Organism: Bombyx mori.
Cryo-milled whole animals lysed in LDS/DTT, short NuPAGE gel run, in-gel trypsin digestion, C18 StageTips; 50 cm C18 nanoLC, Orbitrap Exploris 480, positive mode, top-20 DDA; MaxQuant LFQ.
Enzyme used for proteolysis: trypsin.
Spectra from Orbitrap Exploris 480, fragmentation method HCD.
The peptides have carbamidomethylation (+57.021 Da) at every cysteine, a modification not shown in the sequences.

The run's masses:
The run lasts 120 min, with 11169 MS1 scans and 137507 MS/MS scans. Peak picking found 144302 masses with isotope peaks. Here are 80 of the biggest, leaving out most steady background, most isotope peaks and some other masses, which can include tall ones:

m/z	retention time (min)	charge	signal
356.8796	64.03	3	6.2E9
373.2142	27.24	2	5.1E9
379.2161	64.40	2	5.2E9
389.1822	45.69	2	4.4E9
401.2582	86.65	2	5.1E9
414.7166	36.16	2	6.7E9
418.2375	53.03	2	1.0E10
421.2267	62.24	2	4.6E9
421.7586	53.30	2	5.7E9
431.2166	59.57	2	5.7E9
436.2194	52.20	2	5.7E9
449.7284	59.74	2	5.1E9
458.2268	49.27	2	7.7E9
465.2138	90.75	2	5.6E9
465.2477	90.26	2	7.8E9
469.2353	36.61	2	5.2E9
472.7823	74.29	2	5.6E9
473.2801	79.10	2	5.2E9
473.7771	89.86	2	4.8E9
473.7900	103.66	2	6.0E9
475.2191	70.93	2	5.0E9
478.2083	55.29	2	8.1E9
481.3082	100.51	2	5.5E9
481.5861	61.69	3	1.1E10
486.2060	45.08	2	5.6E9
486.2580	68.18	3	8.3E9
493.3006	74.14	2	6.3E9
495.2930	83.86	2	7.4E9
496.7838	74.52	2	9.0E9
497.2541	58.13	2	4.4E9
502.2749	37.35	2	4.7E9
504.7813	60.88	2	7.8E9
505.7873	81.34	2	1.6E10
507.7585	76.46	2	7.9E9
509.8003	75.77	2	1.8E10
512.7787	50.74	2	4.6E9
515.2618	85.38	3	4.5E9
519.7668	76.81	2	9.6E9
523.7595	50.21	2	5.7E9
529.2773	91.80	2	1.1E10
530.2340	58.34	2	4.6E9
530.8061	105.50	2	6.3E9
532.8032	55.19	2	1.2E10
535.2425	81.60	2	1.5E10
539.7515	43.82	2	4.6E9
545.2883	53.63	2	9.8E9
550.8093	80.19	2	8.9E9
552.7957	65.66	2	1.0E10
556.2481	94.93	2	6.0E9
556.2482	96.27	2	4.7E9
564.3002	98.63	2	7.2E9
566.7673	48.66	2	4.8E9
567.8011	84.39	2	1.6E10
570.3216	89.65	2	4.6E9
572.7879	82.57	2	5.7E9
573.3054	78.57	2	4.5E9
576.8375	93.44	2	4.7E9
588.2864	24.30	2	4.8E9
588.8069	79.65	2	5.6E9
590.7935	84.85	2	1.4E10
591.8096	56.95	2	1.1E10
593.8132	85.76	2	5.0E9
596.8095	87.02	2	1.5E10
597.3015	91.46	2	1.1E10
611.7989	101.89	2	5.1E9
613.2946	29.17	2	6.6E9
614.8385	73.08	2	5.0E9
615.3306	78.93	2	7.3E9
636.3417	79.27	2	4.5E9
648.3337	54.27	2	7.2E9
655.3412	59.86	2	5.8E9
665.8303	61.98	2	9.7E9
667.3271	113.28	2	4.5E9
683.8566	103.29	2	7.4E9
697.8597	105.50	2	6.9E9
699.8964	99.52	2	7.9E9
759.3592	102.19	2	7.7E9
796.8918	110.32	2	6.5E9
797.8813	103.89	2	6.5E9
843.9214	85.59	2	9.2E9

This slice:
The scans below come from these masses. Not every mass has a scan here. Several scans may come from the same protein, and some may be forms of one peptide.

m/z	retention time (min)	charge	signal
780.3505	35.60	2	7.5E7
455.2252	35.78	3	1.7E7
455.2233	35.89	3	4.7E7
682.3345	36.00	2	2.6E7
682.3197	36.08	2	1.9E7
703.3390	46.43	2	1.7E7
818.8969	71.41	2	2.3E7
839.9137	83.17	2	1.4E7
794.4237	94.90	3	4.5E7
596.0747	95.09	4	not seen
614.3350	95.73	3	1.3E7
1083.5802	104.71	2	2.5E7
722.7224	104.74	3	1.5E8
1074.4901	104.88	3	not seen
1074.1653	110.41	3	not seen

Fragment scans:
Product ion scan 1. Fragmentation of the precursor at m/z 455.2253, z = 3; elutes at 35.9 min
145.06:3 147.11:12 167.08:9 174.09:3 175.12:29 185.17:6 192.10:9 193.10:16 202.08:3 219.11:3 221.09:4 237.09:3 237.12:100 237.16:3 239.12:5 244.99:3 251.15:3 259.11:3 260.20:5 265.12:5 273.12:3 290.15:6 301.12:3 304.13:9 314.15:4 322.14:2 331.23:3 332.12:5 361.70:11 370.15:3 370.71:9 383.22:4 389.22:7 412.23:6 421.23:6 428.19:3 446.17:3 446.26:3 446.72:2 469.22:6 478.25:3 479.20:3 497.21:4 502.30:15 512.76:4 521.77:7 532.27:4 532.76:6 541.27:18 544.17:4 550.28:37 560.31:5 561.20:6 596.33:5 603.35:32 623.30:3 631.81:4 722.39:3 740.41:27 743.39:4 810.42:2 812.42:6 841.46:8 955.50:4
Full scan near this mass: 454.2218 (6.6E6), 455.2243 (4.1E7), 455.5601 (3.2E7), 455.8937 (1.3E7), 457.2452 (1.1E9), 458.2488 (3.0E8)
Proposed peptides:
- TYGSNTHTLVDR	almost certain, 99%
From: 4-hydroxyphenylpyruvate dioxygenase (A0A8R2G765)
Explained peaks:
a2+: 237.12
y10++: 550.28
y5+: 603.35
y1+: 175.12
y6+: 740.41
y10-H2O++: 541.27
internal-YG-CO: 193.10
y4+: 502.30
y6-H2O++: 361.70
y6++: 370.71
b3-H2O+: 304.13
y7+: 841.46
y3+: 389.22
y9++: 521.77
y7-H2O++: 412.23
y2+: 290.15
y7++: 421.23
b2+: 265.12
internal-TH: 239.12
y9-H2O++: 512.76
internal-YG: 221.09
y8+: 955.50
y11++: 631.81
y8++: 478.25
y11-NH3++: 623.30
y6-H2O+: 722.39
y2-NH3+: 273.12
internal-GS: 145.06
internal-SN: 202.08
internal-GSN: 259.11
b3+: 322.14

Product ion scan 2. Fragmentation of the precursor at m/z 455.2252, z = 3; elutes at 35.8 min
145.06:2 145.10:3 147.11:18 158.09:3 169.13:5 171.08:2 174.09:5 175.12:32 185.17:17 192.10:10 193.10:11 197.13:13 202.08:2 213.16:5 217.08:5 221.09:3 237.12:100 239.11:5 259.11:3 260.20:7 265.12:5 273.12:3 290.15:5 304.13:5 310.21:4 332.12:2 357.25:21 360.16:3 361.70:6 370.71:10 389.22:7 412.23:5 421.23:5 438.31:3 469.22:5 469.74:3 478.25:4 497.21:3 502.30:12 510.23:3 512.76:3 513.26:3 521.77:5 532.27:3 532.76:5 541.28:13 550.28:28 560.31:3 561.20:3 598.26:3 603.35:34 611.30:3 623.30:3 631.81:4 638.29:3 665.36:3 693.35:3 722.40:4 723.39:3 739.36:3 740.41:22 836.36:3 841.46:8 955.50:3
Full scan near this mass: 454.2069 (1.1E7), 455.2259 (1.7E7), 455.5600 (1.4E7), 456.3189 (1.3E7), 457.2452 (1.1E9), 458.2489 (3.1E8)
The same precursor as scan 1 and at about the same time. The peaks in common include that scan's y6++, y7+, y7++, y8+, y8++, y9++, y10++ and y11++.
Proposed peptides:
- TYGSNTHTLVDR	almost certain, 99%
From: 4-hydroxyphenylpyruvate dioxygenase (A0A8R2G765)
Explained peaks:
a2+: 237.12
y5+: 603.35
y1+: 175.12
y10++: 550.28
y6+: 740.41
internal-LV-CO: 185.17
y10-H2O++: 541.28
y4+: 502.30
internal-YG-CO: 193.10
y6++: 370.71
y7+: 841.46
y3+: 389.22
y6-H2O++: 361.70
b3-H2O+: 304.13
y2+: 290.15
b2+: 265.12
y9++: 521.77
y7-H2O++: 412.23
internal-LV: 213.16
y7++: 421.23
internal-TH: 239.11
y8++: 478.25
y11++: 631.81
y6-H2O+: 722.40
y2-NH3+: 273.12
internal-YG: 221.09
y1-NH3+: 158.09
y8+: 955.50
internal-GSN: 259.11
y9-NH3++: 513.26
y11-NH3++: 623.30
y9-H2O++: 512.76
y8-NH3++: 469.74
internal-GSNT: 360.16
internal-SN: 202.08
internal-GS: 145.06

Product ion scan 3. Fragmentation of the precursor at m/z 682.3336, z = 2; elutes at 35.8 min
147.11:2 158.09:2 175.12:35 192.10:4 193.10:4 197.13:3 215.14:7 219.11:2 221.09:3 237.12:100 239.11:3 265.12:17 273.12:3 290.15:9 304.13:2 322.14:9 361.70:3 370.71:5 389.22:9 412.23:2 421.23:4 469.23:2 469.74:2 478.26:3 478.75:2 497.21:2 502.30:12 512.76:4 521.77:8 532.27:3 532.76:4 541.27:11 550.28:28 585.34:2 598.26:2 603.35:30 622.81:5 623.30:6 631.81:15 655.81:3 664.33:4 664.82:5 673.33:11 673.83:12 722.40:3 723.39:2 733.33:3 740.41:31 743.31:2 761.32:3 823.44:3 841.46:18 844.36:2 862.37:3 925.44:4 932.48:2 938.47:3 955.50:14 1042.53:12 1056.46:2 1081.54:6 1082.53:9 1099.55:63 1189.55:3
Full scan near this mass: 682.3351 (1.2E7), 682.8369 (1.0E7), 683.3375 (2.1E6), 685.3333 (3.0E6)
The same neutral mass as scan 2, at another charge and at about the same time. Shared peaks include that scan's y6+, y6++, y7+, y7++, y8+, y9++, y10++ and y11++.
Proposed peptides:
- TYGSNTHTLVDR	almost certain, 99%
From: 4-hydroxyphenylpyruvate dioxygenase (A0A8R2G765)
Explained peaks:
a2+: 237.12
y10+: 1099.55
y1+: 175.12
y6+: 740.41
y5+: 603.35
y10++: 550.28
y7+: 841.46
b2+: 265.12
y11++: 631.81
y8+: 955.50
precursor-NH3++: 673.83
y4+: 502.30
y9+: 1042.53
y10-H2O++: 541.27
precursor-H2O++: 673.33
y10-NH3+: 1082.53
b3+: 322.14
y3+: 389.22
y2+: 290.15
y9++: 521.77
internal-TL: 215.14
y10-H2O+: 1081.54
y11-NH3++: 623.30
y11-H2O++: 622.81
y6++: 370.71
internal-YG-CO: 193.10
y7++: 421.23
y9-H2O++: 512.76
y6-H2O+: 722.40
b8+: 862.37
b7+: 761.32
y2-NH3+: 273.12
internal-TL-H2O: 197.13
internal-YG: 221.09
a7+: 733.33
internal-TH: 239.11
b11+: 1189.55
y6-H2O++: 361.70
y8-NH3+: 938.47
y7-H2O+: 823.44
b7-H2O+: 743.31
y8-NH3++: 469.74
y7-H2O++: 412.23
b8-H2O+: 844.36
y5-H2O+: 585.34
y1-NH3+: 158.09
b3-H2O+: 304.13

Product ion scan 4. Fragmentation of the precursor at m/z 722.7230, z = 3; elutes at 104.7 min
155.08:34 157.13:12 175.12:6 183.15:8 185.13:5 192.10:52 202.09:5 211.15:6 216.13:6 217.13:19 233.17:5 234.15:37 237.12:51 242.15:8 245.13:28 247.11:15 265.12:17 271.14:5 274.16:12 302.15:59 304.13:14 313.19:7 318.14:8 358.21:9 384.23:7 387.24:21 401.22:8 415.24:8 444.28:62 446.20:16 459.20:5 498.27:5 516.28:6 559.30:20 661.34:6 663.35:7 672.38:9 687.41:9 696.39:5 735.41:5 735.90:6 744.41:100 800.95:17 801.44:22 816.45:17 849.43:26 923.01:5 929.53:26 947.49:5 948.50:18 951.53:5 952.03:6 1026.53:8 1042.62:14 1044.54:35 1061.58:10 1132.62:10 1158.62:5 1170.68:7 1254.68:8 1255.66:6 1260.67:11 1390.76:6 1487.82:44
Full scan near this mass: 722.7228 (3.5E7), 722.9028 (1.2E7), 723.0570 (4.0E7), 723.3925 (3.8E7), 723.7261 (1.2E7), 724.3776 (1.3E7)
Proposed peptides:
- YTGPFLPGYQLLEKDPISK	almost certain, 99%
From: 4-hydroxyphenylpyruvate dioxygenase (A0A8R2G765)
Explained peaks:
y13++: 744.41
y4+: 444.28
internal-GPF: 302.15
a2+: 237.12
y13+: 1487.82
y2+: 234.15
internal-GP: 155.08
internal-PF: 245.13
y8+: 929.53
internal-PF-CO: 217.13
y14++: 800.95
y7+: 816.45
b2+: 265.12
internal-PGYQ: 446.20
b2-H2O+: 247.11
b3-H2O+: 304.13
y9+: 1042.62
y6+: 687.41
internal-PFL: 358.21
internal-PGYQLL: 672.38
internal-GPFL: 415.24
internal-PGY: 318.14
internal-LP-CO: 183.15
y10+: 1170.68
y13-NH3++: 735.90
internal-LP: 211.15
y17++ 13C: 952.03
b6-H2O+: 661.34
y12+: 1390.76
y2-H2O+: 216.13
y16++: 923.01
y17++: 951.53
y13-H2O++: 735.41
Further peaks fit a co-eluting peptide: AIGAALVWYVPER/2 at m/z 722.90, with y1+ 175.12, b2+ 185.13, b3+ 242.15, b4+ 313.19, y3+ 401.22, y5+ 663.35, y6+ 849.43, y7+ 948.50, y8+ 1061.58, y9+ 1132.62, y11+ 1260.67

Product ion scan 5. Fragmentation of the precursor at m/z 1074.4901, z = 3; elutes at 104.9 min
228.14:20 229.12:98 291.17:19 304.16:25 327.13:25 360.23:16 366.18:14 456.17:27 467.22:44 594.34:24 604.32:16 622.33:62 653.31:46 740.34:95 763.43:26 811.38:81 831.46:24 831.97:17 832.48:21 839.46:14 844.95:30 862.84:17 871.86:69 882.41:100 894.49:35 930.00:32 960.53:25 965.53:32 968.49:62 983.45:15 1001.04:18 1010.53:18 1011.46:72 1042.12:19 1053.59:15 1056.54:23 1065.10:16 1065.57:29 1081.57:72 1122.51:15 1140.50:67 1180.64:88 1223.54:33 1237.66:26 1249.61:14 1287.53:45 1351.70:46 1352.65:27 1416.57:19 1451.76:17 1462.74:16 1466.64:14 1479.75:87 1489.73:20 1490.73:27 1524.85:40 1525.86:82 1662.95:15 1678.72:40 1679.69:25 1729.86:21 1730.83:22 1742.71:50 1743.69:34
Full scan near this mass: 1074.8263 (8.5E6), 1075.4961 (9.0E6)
Proposed peptides:
- VEINFIDHIVGNQPEN[Deamidated]EMEEAASWYER at M+1	highly likely, 85%
- VEINFIDHIVGNQPENEMEEAASWYER at M+2	less likely, 5%
A deamidated peptide is hard to tell from a heavier isotope of the unmodified one.
From: 4-hydroxyphenylpyruvate dioxygenase (A0A8R2G765)
Explained peaks, taking the likeliest candidate:
y7+: 882.41
b2+: 229.12
y5+: 740.34
b10+: 1180.64
b13+: 1479.75
y6+: 811.38
b9+: 1081.57
y8+: 1011.46
y9+: 1140.50
b8+: 968.49
y4+: 653.31
b12+: 1351.70
y3+: 467.22
b11+: 1237.66
y2+: 304.16
internal-IN: 228.14
y14-NH3++: 862.84
a13+: 1451.76
b13-NH3+: 1462.74
internal-IDH: 366.18

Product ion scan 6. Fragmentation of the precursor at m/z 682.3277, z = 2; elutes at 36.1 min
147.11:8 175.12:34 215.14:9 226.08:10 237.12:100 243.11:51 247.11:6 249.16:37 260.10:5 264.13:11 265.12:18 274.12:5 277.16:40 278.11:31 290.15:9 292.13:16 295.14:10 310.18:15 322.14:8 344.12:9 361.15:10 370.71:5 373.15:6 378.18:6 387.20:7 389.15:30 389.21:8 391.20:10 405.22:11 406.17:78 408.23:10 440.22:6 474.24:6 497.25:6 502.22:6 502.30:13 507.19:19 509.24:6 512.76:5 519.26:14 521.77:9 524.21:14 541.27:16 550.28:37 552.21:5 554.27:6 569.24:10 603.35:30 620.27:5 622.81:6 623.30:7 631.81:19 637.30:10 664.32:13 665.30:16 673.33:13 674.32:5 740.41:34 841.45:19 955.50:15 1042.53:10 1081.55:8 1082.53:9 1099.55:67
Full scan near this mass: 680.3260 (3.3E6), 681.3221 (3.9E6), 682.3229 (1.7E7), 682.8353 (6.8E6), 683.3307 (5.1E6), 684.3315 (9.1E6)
The same precursor as scan 3 and at about the same time. Recurring here: scan 3's y6++, y7+, y8+, y9+, y9++, y10+, y10++ and y11++.
Proposed peptides:
- TYGSNTHTLVDR	highly likely, 90%
From: 4-hydroxyphenylpyruvate dioxygenase (A0A8R2G765)
Explained peaks:
a2+: 237.12
y10+: 1099.55
y10++: 550.28
y1+: 175.12
y6+: 740.41
y5+: 603.35
y7+: 841.45
y11++: 631.81
b2+: 265.12
y10-H2O++: 541.27
y8+: 955.50
precursor-H2O++: 673.33
y4+: 502.30
y9+: 1042.53
y10-NH3+: 1082.53
y2+: 290.15
internal-TL: 215.14
y9++: 521.77
b3+: 322.14
y3+: 389.21
y10-H2O+: 1081.55
y11-NH3++: 623.30
y11-H2O++: 622.81
b2-H2O+: 247.11
y6++: 370.71
y9-H2O++: 512.76

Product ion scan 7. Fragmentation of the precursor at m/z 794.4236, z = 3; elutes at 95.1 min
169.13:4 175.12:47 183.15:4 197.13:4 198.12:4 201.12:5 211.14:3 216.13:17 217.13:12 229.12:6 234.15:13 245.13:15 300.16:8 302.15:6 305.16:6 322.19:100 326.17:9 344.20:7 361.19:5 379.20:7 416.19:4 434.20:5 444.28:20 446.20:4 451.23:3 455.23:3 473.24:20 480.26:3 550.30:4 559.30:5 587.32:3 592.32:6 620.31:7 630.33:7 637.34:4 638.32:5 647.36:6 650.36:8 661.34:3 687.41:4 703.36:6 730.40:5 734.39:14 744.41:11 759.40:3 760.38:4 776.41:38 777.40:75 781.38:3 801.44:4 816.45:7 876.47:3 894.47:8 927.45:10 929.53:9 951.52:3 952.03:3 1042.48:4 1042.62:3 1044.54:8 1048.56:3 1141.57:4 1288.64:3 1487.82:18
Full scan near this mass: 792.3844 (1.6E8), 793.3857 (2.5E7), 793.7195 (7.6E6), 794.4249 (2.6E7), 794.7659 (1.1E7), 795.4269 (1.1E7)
Compared with scan 4, this peptide measures about 215.10 Da heavier. Recurring here: scan 4's y4+, y6+, y7+, y8+, y9+, y13+, y13++ and y17++.
Proposed peptides:
- SKYTGPFLPGYQLLEKDPISK	highly likely, 90%
From: 4-hydroxyphenylpyruvate dioxygenase (A0A8R2G765)
Explained peaks:
y4+: 444.28
y13+: 1487.82
b2+: 216.13
y2+: 234.15
y13++: 744.41
internal-DPI: 326.17
y8+: 929.53
b8+: 894.47
b3+: 379.20
y7+: 816.45
internal-GPF: 302.15
b3-H2O+: 361.19
y5+: 559.30
y6+: 687.41
b2-H2O+: 198.12
internal-PGYQ: 446.20
y9+: 1042.62
y17++: 951.52
b12-H2O++: 661.34
b7+: 781.38
b10+: 1048.56
b8-H2O+: 876.47

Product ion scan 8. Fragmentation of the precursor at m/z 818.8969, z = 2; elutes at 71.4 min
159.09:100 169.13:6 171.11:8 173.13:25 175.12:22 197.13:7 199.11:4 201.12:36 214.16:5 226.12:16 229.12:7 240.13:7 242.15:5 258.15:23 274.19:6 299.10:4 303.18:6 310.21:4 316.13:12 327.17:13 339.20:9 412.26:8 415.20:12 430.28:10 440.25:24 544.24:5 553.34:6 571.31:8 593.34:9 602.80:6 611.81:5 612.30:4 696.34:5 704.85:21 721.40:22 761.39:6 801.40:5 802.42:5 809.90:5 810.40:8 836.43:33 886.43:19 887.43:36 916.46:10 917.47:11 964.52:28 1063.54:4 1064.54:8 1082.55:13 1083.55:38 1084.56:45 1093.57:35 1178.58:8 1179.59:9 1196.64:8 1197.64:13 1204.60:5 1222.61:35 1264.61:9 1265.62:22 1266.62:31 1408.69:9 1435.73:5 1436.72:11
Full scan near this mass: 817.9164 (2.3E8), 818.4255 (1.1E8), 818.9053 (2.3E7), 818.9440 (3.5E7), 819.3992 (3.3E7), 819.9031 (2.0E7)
Proposed peptides:
- DLWEEKDQYGVVR	highly likely, 90%
From: 4-hydroxyphenylpyruvate dioxygenase (A0A8R2G765)
Explained peaks:
imm W: 159.09
a2+: 201.12
y9+: 1093.57
y10+: 1222.61
y7+: 836.43
y8+: 964.52
internal-EK: 258.15
y1+: 175.12
y6+: 721.40
y11++: 704.85
b3+: 415.20
internal-WE: 316.13
y4+: 430.28
y5+: 593.34
y11+: 1408.69
precursor-NH3++: 810.40
b2+: 229.12
internal-EK-H2O: 240.13
y12++: 761.39
y10-H2O++: 602.80
y2+: 274.19
b4+: 544.24
precursor-H2O++: 809.90
y11-NH3++: 696.34
y10-H2O+: 1204.60
y10++: 611.81

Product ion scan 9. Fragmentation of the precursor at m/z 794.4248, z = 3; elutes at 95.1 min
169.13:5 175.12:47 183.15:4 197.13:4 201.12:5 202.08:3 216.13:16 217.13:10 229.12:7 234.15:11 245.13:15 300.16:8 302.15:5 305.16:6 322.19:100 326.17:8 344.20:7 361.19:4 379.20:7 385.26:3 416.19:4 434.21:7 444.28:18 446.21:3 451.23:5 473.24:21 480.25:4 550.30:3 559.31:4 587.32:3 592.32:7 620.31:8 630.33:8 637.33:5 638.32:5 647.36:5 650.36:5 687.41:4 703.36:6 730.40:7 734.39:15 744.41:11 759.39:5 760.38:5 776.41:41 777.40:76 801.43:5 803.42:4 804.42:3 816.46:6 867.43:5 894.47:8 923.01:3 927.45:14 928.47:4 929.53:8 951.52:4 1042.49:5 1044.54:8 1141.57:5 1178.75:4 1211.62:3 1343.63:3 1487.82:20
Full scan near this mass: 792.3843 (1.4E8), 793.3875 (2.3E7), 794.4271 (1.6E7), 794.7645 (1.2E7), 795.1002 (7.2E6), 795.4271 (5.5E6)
Same precursor as scan 7 and at about the same time. Recurring here: that scan's y4+, y5+, y6+, y7+, y8+, y13+, y13++ and y17++.
Proposed peptides:
- SKYTGPFLPGYQLLEKDPISK	highly likely, 90%
From: 4-hydroxyphenylpyruvate dioxygenase (A0A8R2G765)
Explained peaks:
y13+: 1487.82
y4+: 444.28
b2+: 216.13
y2+: 234.15
y13++: 744.41
y8+: 929.53
internal-DPI: 326.17
b8+: 894.47
b3+: 379.20
y6++: 344.20
y7+: 816.46
internal-GPF: 302.15
b3-H2O+: 361.19
y6+: 687.41
y5+: 559.31
y17++: 951.52
b4+: 480.25
y16++: 923.01
internal-PGYQ: 446.21
b11+: 1211.62

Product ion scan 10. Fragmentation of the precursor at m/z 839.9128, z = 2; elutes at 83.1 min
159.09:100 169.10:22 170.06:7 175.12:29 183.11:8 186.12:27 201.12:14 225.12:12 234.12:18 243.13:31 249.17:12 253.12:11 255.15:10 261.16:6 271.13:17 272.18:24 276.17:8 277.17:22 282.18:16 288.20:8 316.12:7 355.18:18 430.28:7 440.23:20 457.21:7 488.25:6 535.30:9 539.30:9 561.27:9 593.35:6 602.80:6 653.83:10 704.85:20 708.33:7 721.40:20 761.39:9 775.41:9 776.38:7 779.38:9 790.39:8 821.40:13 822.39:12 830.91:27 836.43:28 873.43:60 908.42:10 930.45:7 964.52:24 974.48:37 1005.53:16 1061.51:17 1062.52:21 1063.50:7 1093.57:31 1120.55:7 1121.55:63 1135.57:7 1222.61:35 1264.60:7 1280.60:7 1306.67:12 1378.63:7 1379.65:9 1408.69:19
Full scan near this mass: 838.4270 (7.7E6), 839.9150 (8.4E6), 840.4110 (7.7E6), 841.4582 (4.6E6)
Compared with scan 8, this peptide measures about 42.03 Da heavier. The peaks in common include scan 8's y6+, y7+, y8+, y9+, y10+, y11+, y11++ and y12++.
Proposed peptides:
- [Acetyl]-DLWEEKDQYGVVR	more likely than not, 80%
- another sequence or form	less likely, 20%
From: 4-hydroxyphenylpyruvate dioxygenase (A0A8R2G765), if the peptide is right
Explained peaks:
imm W: 159.09
y10+: 1222.61
y9+: 1093.57
a2+: 243.13
y1+: 175.12
y7+: 836.43
precursor-H2O++: 830.91
y8+: 964.52
y6+: 721.40
y11++: 704.85
y11+: 1408.69
b2+: 271.13
b2-H2O+: 253.12
y12++: 761.39
y4+: 430.28
b3+: 457.21
y5+: 593.35
y10-H2O++: 602.80

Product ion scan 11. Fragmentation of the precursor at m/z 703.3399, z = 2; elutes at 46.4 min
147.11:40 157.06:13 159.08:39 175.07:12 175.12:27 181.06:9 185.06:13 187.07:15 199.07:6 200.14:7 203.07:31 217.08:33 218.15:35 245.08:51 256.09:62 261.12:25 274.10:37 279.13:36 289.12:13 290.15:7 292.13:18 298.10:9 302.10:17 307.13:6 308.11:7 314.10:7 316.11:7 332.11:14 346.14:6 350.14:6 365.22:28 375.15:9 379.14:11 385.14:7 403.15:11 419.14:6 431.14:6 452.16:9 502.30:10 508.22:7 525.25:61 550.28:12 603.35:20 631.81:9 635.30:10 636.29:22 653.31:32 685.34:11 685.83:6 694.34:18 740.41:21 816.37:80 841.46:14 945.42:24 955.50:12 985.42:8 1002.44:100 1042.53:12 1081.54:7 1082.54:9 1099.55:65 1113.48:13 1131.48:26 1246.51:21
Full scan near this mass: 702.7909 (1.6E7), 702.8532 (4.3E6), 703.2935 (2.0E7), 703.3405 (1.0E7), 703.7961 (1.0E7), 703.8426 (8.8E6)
Relative to scan 1, this peptide measures about 42.01 Da heavier. Shared peaks include scan 1's y2+, y4+, y5+, y6+, y7+, y8+, y10++ and y11++. Shifted by that mass: scan 1's b2+ to 307.13.
Proposed peptides:
- [Acetyl]-TYGSNTHTLVDR	more likely than not, 70%
- another sequence or form	less likely, 30%
From: 4-hydroxyphenylpyruvate dioxygenase (A0A8R2G765), if the peptide is right
Explained peaks:
y10+: 1099.55
a2+: 279.13
y1+: 175.12
y6+: 740.41
y5+: 603.35
precursor-H2O++: 694.34
y7+: 841.46
y10++: 550.28
y8+: 955.50
y9+: 1042.53
y4+: 502.30
y11++: 631.81
y2+: 290.15
y10-H2O+: 1081.54
b3-H2O+: 346.14
b2+: 307.13

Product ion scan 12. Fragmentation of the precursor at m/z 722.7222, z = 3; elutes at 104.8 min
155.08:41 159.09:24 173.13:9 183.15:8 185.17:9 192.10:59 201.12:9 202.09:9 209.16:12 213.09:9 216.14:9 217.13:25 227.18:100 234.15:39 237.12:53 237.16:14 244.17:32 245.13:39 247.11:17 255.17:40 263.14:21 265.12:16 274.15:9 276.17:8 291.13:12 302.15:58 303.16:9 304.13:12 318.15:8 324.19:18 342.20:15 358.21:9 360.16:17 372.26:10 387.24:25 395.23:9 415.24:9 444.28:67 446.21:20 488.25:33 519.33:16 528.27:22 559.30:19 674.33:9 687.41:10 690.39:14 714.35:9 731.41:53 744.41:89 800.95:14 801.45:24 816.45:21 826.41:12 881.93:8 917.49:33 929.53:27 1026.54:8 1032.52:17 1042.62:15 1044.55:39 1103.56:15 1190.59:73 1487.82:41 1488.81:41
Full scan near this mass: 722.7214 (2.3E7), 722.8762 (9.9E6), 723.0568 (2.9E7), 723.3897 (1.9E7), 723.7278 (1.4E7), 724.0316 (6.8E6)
Same precursor as scan 4 and at about the same time. Shared peaks include scan 4's y4+, y6+, y7+, y8+, y9+, y13+, y13++ and y14++.
Proposed peptides:
- YTGPFLPGYQLLEKDPISK	almost certain, 99%
From: 4-hydroxyphenylpyruvate dioxygenase (A0A8R2G765)
Explained peaks:
y13++: 744.41
y4+: 444.28
internal-GPF: 302.15
a2+: 237.12
y13+ 13C: 1488.81
y13+: 1487.82
y2+: 234.15
y8+: 929.53
y14++ 13C: 801.45
y7+: 816.45
internal-PGYQ: 446.21
b2-H2O+: 247.11
b2+: 265.12
y9+: 1042.62
y14++: 800.95
b3-H2O+: 304.13
y6+: 687.41
internal-PFL: 358.21
internal-GPFL: 415.24
y2-H2O+: 216.14
internal-PGY: 318.15

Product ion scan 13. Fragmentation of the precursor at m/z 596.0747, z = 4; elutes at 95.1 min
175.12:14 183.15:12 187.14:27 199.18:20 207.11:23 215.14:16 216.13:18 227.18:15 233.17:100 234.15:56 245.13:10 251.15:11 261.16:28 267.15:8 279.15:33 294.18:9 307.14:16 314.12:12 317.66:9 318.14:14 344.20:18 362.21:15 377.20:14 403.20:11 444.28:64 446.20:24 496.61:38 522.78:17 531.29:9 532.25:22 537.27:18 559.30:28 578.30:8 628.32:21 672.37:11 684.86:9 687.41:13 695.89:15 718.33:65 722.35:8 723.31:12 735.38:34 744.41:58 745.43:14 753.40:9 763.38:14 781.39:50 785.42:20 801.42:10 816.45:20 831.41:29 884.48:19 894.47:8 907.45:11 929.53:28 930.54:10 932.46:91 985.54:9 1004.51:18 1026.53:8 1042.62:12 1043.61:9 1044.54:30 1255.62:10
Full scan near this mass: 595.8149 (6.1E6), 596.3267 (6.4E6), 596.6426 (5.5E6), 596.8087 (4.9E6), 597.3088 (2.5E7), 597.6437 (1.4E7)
Same neutral mass as scan 9, at another charge and at about the same time. Recurring here: that scan's b8+, y2+, y4+, y6+, y6++, y7+, y8+ and y13++.
Proposed peptides:
- SKYTGPFLPGYQLLEKDPISK	almost certain, 99%
From: 4-hydroxyphenylpyruvate dioxygenase (A0A8R2G765)
Explained peaks:
y4+: 444.28
y13++: 744.41
y2+: 234.15
b7+: 781.39
y13+++: 496.61
y8+: 929.53
internal-PGYQ: 446.20
y7+: 816.45
y6++: 344.20
b2+: 216.13
b5+: 537.27
y12++: 695.89
b7-H2O+: 763.38
internal-PGY: 318.14
y6+: 687.41
y9+: 1042.62
internal-PGYQLL: 672.37
a7+: 753.40
b6++: 317.66
b8+: 894.47
Further peaks fit a co-eluting peptide: FITLWENNR/2 at m/z 596.81, with y1+ 175.12, b2+ 261.16, b3+ 362.21, y4+ 532.25, y5+ 718.33, y6+ 831.41, y7+ 932.46

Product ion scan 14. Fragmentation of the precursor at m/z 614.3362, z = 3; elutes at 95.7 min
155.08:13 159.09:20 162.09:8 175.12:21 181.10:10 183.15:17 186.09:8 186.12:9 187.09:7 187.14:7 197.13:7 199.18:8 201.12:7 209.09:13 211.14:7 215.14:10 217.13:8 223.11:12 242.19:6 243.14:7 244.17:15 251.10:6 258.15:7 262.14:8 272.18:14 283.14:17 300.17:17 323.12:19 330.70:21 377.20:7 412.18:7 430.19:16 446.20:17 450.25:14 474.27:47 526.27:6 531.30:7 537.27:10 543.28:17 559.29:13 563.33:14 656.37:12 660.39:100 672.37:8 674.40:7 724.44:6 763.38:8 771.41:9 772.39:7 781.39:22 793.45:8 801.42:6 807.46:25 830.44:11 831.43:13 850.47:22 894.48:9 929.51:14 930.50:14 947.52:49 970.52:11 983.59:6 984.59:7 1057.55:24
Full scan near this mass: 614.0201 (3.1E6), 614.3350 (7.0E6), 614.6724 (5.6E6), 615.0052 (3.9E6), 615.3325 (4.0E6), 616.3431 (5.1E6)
Compared with scan 13, the neutral mass is about 540.28 Da lighter. Recurring here: that scan's b5+, b7+ and b8+. Moved by the same mass, divided by the ion's charge: scan 13's y13++ to 474.27 (y8++ here).
Proposed peptides:
- SKYTGPFLPGYQLLEK	highly likely, 90%
From: 4-hydroxyphenylpyruvate dioxygenase (A0A8R2G765)
Explained peaks:
y8+: 947.52
y8++: 474.27
y7+: 850.47
b7+: 781.39
internal-PGYQ: 446.20
y8-NH3+: 930.50
y8-H2O+: 929.51
internal-PGYQL: 559.29
b3-H2O++: 181.10
b5+: 537.27
b8+: 894.48
y6+: 793.45
b7-H2O+: 763.38
y12-H2O++: 672.37
y2-H2O+: 258.15

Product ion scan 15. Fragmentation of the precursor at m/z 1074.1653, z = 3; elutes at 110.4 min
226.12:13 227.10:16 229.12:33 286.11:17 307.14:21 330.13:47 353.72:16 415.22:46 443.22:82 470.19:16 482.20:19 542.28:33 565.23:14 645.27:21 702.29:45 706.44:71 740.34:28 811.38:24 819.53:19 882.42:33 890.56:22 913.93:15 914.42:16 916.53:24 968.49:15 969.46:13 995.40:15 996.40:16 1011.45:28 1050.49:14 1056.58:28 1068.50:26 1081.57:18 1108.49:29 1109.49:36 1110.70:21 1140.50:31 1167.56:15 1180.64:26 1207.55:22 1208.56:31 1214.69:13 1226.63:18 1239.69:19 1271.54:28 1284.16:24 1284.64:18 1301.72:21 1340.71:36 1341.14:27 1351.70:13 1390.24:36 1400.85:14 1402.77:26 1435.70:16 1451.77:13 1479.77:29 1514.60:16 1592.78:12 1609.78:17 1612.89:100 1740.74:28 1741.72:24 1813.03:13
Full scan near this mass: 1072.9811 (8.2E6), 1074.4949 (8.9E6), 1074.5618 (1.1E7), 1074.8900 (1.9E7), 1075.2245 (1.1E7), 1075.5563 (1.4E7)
Proposed peptides:
- VEINFIDHIVGNQPENEMEEAASWYER at M+1	almost certain, 98%
From: 4-hydroxyphenylpyruvate dioxygenase (A0A8R2G765)
Explained peaks:
internal-EEA: 330.13
b2+: 229.12
y7+: 882.42
y9+: 1140.50
b13+: 1479.77
y5+: 740.34
y8+: 1011.45
y10+: 1271.54
y14+: 1740.74
b10+: 1180.64
y6+: 811.38
b9+: 1081.57
internal-PENE: 470.19
b8+: 968.49
a13+: 1451.77
b12+: 1351.70

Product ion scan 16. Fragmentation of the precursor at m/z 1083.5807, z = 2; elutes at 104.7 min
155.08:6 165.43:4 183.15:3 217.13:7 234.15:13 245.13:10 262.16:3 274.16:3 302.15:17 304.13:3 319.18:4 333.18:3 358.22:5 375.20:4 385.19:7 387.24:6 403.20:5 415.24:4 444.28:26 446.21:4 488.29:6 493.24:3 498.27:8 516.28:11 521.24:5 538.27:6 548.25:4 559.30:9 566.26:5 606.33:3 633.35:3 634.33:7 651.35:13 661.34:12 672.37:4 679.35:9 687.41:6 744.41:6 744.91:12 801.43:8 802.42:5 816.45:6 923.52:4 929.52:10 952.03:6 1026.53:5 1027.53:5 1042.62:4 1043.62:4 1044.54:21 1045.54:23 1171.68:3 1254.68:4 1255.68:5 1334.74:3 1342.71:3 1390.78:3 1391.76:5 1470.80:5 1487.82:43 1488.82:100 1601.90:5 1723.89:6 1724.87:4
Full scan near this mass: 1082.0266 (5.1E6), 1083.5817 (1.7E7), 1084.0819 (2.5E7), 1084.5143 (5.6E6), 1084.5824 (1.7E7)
Same neutral mass as scan 4, in a different charge state and at about the same time. The peaks in common include scan 4's y2+, y4+, y6+, y7+, y9+, y13+ and y13++.
Proposed peptides:
- YTGPFLPGYQLLEKDPISK	almost certain, 99%
From: 4-hydroxyphenylpyruvate dioxygenase (A0A8R2G765)
Explained peaks:
y13+: 1487.82
y4+: 444.28
internal-GPF: 302.15
y2+: 234.15
a6+: 651.35
b6-H2O+: 661.34
b6+: 679.35
y6+: 687.41
a5+: 538.27
y13++: 744.41
y7+: 816.45
y13-NH3+: 1470.80
internal-TGPF: 403.20
b5+: 566.26
internal-PGYQLL: 672.37
internal-PGYQ: 446.21
internal-GPFL: 415.24
b5-H2O+: 548.25
y9+ 13C: 1043.62
y9+: 1042.62
b3-H2O+: 304.13

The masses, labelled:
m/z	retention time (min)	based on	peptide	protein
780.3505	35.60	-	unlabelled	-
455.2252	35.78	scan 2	TYGSNTHTLVDR	4-hydroxyphenylpyruvate dioxygenase (A0A8R2G765)
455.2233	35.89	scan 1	TYGSNTHTLVDR	4-hydroxyphenylpyruvate dioxygenase (A0A8R2G765)
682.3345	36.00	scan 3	TYGSNTHTLVDR	4-hydroxyphenylpyruvate dioxygenase (A0A8R2G765)
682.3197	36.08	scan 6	TYGSNTHTLVDR	4-hydroxyphenylpyruvate dioxygenase (A0A8R2G765)
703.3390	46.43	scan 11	[Acetyl]-TYGSNTHTLVDR (uncertain)	4-hydroxyphenylpyruvate dioxygenase (A0A8R2G765), if the peptide is right
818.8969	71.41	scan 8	DLWEEKDQYGVVR	4-hydroxyphenylpyruvate dioxygenase (A0A8R2G765)
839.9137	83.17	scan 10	[Acetyl]-DLWEEKDQYGVVR (uncertain)	4-hydroxyphenylpyruvate dioxygenase (A0A8R2G765), if the peptide is right
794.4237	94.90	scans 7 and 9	SKYTGPFLPGYQLLEKDPISK	4-hydroxyphenylpyruvate dioxygenase (A0A8R2G765)
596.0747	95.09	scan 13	SKYTGPFLPGYQLLEKDPISK	4-hydroxyphenylpyruvate dioxygenase (A0A8R2G765)
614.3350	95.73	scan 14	SKYTGPFLPGYQLLEK	4-hydroxyphenylpyruvate dioxygenase (A0A8R2G765)
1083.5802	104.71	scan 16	YTGPFLPGYQLLEKDPISK	4-hydroxyphenylpyruvate dioxygenase (A0A8R2G765)
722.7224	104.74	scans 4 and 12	YTGPFLPGYQLLEKDPISK	4-hydroxyphenylpyruvate dioxygenase (A0A8R2G765)
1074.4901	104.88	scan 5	VEINFIDHIVGNQPEN[Deamidated]EMEEAASWYER at M+1	4-hydroxyphenylpyruvate dioxygenase (A0A8R2G765)
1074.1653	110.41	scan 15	VEINFIDHIVGNQPENEMEEAASWYER at M+1	4-hydroxyphenylpyruvate dioxygenase (A0A8R2G765)

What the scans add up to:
- Scans 1, 2, 3, 4, 5, 6, 7, 8, 9, 12, 13, 14, 15 and 16: 6 peptides of 4-hydroxyphenylpyruvate dioxygenase (A0A8R2G765). These scans cover residues 120-132, 138-170 and 175-201 of its 380 residues. Scans 10 and 11 may belong here too.